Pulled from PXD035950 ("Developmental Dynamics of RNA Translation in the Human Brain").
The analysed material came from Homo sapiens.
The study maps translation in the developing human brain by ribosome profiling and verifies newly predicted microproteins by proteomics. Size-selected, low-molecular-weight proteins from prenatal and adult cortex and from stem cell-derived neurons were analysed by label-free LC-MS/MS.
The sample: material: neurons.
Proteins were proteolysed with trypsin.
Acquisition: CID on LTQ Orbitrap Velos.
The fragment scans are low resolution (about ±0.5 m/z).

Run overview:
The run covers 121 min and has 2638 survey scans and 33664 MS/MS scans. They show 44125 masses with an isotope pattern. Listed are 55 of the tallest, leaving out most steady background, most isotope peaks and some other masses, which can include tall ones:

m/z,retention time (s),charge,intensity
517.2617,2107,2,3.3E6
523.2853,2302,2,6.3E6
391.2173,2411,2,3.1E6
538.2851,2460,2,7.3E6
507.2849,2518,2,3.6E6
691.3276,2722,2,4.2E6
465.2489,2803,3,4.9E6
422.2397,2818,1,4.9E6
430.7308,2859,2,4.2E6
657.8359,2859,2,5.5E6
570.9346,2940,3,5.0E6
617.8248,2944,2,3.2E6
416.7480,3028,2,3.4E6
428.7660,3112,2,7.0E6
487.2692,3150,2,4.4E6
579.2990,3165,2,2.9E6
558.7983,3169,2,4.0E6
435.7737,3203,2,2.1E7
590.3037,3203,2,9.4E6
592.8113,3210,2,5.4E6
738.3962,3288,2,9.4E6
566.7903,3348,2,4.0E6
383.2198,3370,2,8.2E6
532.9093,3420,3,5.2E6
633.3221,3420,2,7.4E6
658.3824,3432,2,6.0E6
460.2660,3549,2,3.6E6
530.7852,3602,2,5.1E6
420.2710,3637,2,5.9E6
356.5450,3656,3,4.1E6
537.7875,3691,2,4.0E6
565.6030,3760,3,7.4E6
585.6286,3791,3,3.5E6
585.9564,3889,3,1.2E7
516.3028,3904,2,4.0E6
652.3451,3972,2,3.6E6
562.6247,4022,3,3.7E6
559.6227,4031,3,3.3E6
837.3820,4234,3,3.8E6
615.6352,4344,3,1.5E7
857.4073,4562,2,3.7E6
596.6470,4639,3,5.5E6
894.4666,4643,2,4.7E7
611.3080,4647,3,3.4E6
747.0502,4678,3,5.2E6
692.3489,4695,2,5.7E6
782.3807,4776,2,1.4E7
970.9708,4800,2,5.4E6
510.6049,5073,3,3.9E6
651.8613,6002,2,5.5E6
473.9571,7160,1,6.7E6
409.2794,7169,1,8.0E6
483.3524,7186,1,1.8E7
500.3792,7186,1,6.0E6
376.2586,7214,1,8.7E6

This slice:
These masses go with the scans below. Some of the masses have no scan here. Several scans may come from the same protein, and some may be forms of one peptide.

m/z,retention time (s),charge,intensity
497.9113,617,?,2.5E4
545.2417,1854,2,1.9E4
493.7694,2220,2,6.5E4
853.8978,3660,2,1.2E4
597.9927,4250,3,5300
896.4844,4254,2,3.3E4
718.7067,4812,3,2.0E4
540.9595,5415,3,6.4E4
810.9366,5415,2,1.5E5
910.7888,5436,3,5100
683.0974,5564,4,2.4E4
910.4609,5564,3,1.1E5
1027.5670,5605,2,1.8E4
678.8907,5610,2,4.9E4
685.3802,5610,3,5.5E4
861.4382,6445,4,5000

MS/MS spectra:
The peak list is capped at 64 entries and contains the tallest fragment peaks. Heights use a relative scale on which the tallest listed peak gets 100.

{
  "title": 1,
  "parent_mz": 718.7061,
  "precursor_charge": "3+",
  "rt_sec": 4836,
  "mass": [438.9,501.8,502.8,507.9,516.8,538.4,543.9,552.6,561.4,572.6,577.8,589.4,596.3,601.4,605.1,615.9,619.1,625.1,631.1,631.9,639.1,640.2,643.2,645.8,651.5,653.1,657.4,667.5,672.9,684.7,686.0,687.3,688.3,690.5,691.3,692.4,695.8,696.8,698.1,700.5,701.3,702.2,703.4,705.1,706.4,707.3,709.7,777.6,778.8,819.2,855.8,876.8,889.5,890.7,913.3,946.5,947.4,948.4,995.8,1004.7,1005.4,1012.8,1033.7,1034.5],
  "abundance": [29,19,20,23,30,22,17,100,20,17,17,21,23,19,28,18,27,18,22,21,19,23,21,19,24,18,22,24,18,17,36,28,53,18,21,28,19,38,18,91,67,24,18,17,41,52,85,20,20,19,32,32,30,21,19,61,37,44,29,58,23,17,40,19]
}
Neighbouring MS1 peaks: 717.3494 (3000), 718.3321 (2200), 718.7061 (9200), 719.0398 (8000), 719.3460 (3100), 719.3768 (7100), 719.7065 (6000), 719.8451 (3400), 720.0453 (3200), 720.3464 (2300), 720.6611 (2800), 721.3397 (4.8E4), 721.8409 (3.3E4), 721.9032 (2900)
Best match: NAIHDILVSSASGNSN(deam)ELALK 0.60; NAIHDILVSSASGN(deam)SNELALK 0.35
These differ only in where the modification sits.
Protein: cAMP-dependent protein kinase inhibitor alpha (PKIA, P61925)
Interpreted peaks for the leading candidate: 438.9 = b8++, 552.6 = y11++ or b11-H2O++, 561.4 = b11++, 605.1 = b12++, 640.2 = y13++, 688.3 = y6, 690.5 = b14++, 855.8 = b17++, 889.5 = y8, 946.5 = y9, 947.4 = y9 iso1, 948.4 = b19++, 1004.7 = b20++, 1033.7 = y10, 1034.5 = y10 iso1

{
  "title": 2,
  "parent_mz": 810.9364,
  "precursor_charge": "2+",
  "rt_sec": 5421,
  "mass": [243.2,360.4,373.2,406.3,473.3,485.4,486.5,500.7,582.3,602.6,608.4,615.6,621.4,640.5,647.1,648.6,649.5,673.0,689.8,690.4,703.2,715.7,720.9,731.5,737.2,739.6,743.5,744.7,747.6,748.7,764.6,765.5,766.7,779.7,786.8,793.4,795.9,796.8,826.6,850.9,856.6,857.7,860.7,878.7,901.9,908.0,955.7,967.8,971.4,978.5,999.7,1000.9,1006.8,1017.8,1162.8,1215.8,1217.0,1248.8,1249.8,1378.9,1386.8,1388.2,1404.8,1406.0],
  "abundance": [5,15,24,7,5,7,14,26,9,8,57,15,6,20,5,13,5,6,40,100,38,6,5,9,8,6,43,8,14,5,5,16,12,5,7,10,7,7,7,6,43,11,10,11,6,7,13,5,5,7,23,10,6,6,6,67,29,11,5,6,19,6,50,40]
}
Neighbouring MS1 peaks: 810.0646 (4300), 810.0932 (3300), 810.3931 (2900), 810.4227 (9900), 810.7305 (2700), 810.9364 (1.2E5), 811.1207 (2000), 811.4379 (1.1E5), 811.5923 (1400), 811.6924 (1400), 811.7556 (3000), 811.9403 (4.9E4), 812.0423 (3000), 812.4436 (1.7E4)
Best match: FKPIEQLLGFTPSSG 0.95
Protein: Anaphase-promoting complex subunit 16 (ANAPC16, Q96DE5)
Interpreted peaks: 373.2 = b3, 485.4 = b8++, 486.5 = b4, 615.6 = b5, 743.5 = b6, 765.5 = y8, 856.6 = b7, 857.7 = b7 iso1, 860.7 = y9-H2O, 878.7 = y9, 1248.8 = y12, 1249.8 = y12 iso1

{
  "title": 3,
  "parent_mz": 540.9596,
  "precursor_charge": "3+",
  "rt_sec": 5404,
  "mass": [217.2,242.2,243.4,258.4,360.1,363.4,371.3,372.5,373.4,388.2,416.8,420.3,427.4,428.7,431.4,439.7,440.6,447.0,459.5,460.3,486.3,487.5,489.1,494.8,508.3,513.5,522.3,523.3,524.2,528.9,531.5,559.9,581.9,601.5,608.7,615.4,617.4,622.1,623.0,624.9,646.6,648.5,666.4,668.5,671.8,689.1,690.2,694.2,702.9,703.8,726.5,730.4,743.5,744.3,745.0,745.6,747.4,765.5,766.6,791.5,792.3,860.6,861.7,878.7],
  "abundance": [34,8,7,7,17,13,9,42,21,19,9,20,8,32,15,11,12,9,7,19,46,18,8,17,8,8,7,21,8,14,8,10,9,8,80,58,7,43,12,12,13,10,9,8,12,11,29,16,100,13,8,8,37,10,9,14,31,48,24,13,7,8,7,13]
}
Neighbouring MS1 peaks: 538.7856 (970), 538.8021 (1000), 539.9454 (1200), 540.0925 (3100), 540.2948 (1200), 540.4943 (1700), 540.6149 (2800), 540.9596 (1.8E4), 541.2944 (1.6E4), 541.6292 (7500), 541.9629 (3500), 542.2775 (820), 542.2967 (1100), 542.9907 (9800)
Same neutral mass as scan 2, at another charge and at about the same time. The peaks in common include that scan's b4, b5, b6, y8 and y9.
Best match: FKPIEQLLGFTPSSG 0.90
Protein: Anaphase-promoting complex subunit 16 (ANAPC16, Q96DE5)
Interpreted peaks: 258.4 = b2-H2O, 372.5 = b6++, 428.7 = b7++, 486.3 = b4, 615.4 = b5, 726.5 = b6-NH3, 743.5 = b6, 744.3 = b6 iso1, 765.5 = y8, 766.6 = y8 iso1, 878.7 = y9

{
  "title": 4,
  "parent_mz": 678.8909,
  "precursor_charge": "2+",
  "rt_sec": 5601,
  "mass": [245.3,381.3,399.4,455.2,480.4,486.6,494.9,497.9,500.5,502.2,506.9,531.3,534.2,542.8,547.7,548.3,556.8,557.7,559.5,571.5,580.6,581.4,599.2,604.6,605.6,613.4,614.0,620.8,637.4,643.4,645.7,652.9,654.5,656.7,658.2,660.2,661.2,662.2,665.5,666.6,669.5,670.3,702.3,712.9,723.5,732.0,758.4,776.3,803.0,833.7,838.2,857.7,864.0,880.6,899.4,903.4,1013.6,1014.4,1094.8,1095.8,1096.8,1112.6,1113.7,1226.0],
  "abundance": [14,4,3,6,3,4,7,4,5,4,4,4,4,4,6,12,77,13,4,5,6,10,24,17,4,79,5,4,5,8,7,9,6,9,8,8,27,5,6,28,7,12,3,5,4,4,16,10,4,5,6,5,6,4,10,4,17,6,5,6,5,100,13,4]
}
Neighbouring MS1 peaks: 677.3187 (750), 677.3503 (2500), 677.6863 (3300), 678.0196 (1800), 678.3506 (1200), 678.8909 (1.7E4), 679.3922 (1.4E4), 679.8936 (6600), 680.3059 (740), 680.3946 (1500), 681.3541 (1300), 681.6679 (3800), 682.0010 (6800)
Best match: ILTATVDNANVLL 0.99
Protein: Keratin, type I cytoskeletal 14 (KRT14, P02533) (or a close relative), a common contaminant
Interpreted peaks: 245.3 = y2, 381.3 = b4-H2O, 399.4 = b4, 581.4 = b6-H2O, 643.4 = y6, 758.4 = y7, 899.4 = b9, 1013.6 = b10, 1014.4 = b10 iso1, 1112.6 = b11, 1113.7 = b11 iso1

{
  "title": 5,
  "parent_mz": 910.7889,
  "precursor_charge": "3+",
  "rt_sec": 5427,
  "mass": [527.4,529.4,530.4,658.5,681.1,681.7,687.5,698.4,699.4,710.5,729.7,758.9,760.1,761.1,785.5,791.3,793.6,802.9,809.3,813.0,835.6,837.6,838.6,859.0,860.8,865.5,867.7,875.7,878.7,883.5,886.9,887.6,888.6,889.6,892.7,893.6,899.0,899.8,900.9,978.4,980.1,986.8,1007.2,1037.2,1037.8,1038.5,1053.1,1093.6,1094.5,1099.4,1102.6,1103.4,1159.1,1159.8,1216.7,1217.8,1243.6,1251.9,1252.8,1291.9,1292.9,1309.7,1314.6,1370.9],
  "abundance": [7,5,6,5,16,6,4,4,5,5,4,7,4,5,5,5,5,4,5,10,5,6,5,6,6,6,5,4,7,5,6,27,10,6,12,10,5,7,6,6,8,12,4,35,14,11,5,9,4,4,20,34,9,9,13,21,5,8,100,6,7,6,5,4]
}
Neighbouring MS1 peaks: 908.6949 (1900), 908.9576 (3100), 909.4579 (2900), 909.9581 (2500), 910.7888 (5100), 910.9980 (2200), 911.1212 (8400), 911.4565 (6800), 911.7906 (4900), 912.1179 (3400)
Best match: NIADLMTQAGVEELESEN(deam)KIPATQK 0.70; NIADLMTQAGVEELESENKIPATQ(deam)K 0.15
These differ only in where the modification sits.
Protein: Heat shock factor-binding protein 1 (HSBP1, O75506)
Interpreted peaks for the leading candidate: 658.5 = b6, 785.5 = y7, 887.6 = b8, 888.6 = b8 iso1, 986.8 = y18++, 1037.2 = y19++, 1037.8 = b19++, 1102.6 = y20++, 1159.1 = y21++, 1216.7 = y22++, 1292.9 = b24++

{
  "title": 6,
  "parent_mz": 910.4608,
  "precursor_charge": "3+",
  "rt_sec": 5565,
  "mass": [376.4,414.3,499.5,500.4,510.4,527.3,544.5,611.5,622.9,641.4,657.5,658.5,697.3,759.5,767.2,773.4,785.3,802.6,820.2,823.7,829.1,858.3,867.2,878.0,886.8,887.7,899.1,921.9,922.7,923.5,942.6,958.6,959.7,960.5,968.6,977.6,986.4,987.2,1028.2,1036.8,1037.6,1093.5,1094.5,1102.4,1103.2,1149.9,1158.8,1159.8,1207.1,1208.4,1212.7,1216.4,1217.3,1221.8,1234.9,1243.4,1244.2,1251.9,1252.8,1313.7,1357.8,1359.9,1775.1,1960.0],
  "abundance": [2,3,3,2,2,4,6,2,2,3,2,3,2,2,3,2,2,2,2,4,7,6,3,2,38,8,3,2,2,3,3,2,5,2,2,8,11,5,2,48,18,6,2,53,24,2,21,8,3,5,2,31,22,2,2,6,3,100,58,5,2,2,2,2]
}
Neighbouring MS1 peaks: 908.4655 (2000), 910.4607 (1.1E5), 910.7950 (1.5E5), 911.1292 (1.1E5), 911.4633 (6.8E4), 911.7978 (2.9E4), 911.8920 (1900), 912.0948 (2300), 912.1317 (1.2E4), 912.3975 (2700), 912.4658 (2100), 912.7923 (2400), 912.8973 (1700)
Best match: NIADLMTQAGVEELESENKIPATQK 0.99
Protein: Heat shock factor-binding protein 1 (HSBP1, O75506)
Interpreted peaks: 414.3 = b4, 510.4 = b5-NH3, 544.5 = y5, 641.4 = b6-NH3, 657.5 = y6, 658.5 = b6, 759.5 = b7, 858.3 = y15++, 886.8 = y16++, 958.6 = b9, 986.4 = y18++, 1036.8 = y19++, 1102.4 = y20++, 1158.8 = y21++, 1207.1 = y22-H2O++, 1216.4 = y22++, 1251.9 = y23++, 1357.8 = y12

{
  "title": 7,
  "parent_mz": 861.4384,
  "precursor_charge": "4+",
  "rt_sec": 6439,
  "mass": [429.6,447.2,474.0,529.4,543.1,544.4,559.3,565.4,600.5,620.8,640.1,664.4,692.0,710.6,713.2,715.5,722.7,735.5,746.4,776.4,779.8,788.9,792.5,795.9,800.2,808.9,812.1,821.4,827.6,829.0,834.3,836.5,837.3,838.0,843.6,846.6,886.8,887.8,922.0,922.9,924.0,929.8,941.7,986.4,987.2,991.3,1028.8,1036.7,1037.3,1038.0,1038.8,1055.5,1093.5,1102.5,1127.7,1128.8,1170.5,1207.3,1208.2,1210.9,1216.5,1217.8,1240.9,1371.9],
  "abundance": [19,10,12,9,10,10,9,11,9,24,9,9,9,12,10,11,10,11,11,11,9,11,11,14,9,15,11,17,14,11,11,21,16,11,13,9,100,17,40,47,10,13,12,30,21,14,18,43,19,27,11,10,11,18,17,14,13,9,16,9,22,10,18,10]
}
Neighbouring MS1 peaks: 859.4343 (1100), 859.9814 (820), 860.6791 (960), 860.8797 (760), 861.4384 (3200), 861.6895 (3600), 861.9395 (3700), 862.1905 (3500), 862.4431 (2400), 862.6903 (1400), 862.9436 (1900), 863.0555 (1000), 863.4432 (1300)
Compared with scan 6, this peptide measures about 713.36 Da heavier. Recurring here: that scan's y5, y16++, y18++, y19++, y20++ and y22++. Shifted by that mass: scan 6's b4 to 1127.7 (b10 here), b6 to 1371.9 (b12 here).
Best match: IDDLEKNIADLMTQAGVEELESENKIPATQK 0.90
Protein: Heat shock factor-binding protein 1 (HSBP1, O75506)
Interpreted peaks: 447.2 = y4, 544.4 = y5, 836.5 = b15++, 886.8 = y16++, 922.0 = y17++, 941.7 = b8, 986.4 = y18++, 1028.8 = y9, 1036.7 = y19++, 1102.5 = y20++, 1127.7 = b10, 1128.8 = b10 iso1, 1208.2 = b22++, 1216.5 = y22++, 1240.9 = b11, 1371.9 = b12

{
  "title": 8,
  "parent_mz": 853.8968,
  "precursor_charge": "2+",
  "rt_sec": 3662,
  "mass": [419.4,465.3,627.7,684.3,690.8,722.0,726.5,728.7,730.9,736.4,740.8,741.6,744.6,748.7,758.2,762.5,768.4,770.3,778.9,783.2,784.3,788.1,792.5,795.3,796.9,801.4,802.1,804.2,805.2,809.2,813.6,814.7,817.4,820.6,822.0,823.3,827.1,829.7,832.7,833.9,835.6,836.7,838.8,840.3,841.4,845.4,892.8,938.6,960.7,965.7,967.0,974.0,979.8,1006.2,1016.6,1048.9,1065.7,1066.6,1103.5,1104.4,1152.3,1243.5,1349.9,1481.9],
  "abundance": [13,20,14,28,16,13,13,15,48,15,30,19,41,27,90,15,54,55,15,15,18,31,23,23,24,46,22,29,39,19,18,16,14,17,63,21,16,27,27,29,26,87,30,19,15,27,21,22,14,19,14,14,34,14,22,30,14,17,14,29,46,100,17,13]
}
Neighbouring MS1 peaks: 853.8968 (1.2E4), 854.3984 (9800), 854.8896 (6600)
Best match: LLEGEDAHLSSSQFSS 0.50
Protein: Keratin, type I cytoskeletal 14 (KRT14, P02533) (or a close relative), a common contaminant, if the peptide is right
Interpreted peaks: 740.8 = y14++, 801.4 = b15++, 979.8 = y9, 1065.7 = b10, 1152.3 = b11

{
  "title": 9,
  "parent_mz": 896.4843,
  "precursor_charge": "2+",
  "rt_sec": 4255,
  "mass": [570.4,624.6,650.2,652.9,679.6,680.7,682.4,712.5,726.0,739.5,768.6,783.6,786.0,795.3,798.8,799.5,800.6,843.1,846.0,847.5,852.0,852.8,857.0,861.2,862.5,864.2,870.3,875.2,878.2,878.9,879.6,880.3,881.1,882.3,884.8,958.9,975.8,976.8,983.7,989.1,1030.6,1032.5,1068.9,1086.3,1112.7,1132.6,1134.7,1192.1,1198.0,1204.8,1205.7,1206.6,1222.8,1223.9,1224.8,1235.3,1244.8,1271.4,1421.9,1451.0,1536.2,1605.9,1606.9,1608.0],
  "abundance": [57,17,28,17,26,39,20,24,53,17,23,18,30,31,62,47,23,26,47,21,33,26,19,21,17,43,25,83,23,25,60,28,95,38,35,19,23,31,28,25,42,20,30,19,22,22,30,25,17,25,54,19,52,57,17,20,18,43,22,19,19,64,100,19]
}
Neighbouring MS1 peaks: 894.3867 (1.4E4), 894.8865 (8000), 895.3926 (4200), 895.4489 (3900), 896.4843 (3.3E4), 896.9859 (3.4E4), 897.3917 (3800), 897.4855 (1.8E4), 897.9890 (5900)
Best match: LASVPAGGAVAVSAAPGSAAPA 0.85
Protein: Large ribosomal subunit protein P2 (RPLP2, P05387)
Interpreted peaks: 570.4 = y7, 712.5 = y9, 799.5 = y10, 800.6 = y10 iso1, 1068.9 = y13, 1204.8 = b15-H2O, 1222.8 = b15, 1421.9 = y18, 1605.9 = b20

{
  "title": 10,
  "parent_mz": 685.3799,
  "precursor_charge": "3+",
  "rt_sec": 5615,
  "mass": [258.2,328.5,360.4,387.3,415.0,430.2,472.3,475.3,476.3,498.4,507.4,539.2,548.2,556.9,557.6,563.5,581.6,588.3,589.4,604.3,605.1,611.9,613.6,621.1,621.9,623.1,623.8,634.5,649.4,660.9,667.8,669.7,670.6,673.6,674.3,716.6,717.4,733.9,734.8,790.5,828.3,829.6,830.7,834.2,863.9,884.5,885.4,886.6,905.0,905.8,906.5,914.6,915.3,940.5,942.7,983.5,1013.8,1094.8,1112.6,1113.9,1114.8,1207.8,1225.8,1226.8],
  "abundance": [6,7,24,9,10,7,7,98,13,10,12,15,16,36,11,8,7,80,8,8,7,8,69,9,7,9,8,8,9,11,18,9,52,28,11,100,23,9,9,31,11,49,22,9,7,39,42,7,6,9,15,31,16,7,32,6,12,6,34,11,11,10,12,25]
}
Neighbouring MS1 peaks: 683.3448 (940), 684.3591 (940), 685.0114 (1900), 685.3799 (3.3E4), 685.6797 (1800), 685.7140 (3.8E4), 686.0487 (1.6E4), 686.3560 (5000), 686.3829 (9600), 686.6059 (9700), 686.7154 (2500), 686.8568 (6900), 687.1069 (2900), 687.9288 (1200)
Relative to scan 4, the neutral mass is about 697.35 Da heavier. The two peak together, so the shorter may have broken off the longer in the ion source. Recurring here: scan 4's b10 and b11. Shifted by that mass: scan 4's y2 to 942.7 (y8 here).
Best match: ILTATVDNANVLLQIDNAR 0.99
Protein: Keratin, type I cytoskeletal 14 (KRT14, P02533) (or a close relative), a common contaminant
Interpreted peaks: 328.5 = b3, 360.4 = y3, 475.3 = y4, 476.3 = y4 iso1, 498.4 = b10-H2O++, 507.4 = b10++, 548.2 = b11-H2O++, 556.9 = b11++, 581.6 = b6-H2O, 588.3 = y5, 589.4 = y5 iso1, 613.6 = b12++, 716.6 = y6, 717.4 = y6 iso1, 733.9 = b14++, 790.5 = b15++, 828.3 = b8 or y15++, 829.6 = y7, 830.7 = y7 iso1, 863.9 = y16++, 905.0 = b17++, 914.6 = y17++, 940.5 = b18++, 942.7 = y8, 1013.8 = b10, 1094.8 = b11-H2O, 1112.6 = b11, 1207.8 = b12-H2O, 1225.8 = b12, 1226.8 = y11

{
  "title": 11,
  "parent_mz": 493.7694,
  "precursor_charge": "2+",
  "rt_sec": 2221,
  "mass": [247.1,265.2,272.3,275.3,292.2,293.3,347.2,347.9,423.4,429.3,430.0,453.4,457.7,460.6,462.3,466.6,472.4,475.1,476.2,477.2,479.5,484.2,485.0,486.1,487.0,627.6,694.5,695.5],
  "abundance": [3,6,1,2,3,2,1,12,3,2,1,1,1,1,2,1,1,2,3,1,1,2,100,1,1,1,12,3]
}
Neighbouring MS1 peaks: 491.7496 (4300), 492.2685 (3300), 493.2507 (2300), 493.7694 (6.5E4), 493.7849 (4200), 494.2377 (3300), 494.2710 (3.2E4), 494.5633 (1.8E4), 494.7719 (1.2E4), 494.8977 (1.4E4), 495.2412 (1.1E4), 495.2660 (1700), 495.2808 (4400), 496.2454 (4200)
Best match: EYPHIVTK 0.90
Protein: Arylsulfatase B (ARSB, P15848)
Interpreted peaks: 265.2 = a2, 347.9 = y6++, 429.3 = y7++, 485.0 = prec-H2O++, 694.5 = y6, 695.5 = y6 iso1

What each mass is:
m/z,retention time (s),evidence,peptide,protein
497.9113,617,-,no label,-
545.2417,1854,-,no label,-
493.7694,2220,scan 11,EYPHIVTK,ARSB
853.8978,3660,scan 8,LLEGEDAHLSSSQFSS (uncertain),"KRT14 (or a close relative), a contaminant, if the peptide is right"
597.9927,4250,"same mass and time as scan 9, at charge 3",LASVPAGGAVAVSAAPGSAAPA,RPLP2
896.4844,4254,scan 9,LASVPAGGAVAVSAAPGSAAPA,RPLP2
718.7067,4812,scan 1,NAIHDILVSSASGNSN(deam)ELALK (site uncertain),PKIA
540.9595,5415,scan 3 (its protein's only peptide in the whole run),FKPIEQLLGFTPSSG,ANAPC16 (rests on one peptide)
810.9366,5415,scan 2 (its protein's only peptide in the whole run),FKPIEQLLGFTPSSG,ANAPC16 (rests on one peptide)
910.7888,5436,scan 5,NIADLMTQAGVEELESEN(deam)KIPATQK (site uncertain),HSBP1
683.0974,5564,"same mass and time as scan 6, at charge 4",NIADLMTQAGVEELESENKIPATQK,HSBP1
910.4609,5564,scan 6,NIADLMTQAGVEELESENKIPATQK,HSBP1
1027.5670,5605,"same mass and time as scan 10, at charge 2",ILTATVDNANVLLQIDNAR,"KRT14 (or a close relative), a contaminant"
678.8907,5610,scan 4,ILTATVDNANVLL,"KRT14 (or a close relative), a contaminant"
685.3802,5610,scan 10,ILTATVDNANVLLQIDNAR,"KRT14 (or a close relative), a contaminant"
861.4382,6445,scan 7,IDDLEKNIADLMTQAGVEELESENKIPATQK,HSBP1

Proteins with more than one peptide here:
- Scans 4 and 10: 2 peptides of Keratin, type I cytoskeletal 14 (KRT14, P02533), a common contaminant. These scans cover residues 176-194 of its 472 residues. Scan 8 may belong here too.
- Scans 5, 6 and 7: 2 peptides of Heat shock factor-binding protein 1 (HSBP1, O75506). These scans cover residues 45-75 of its 76 residues.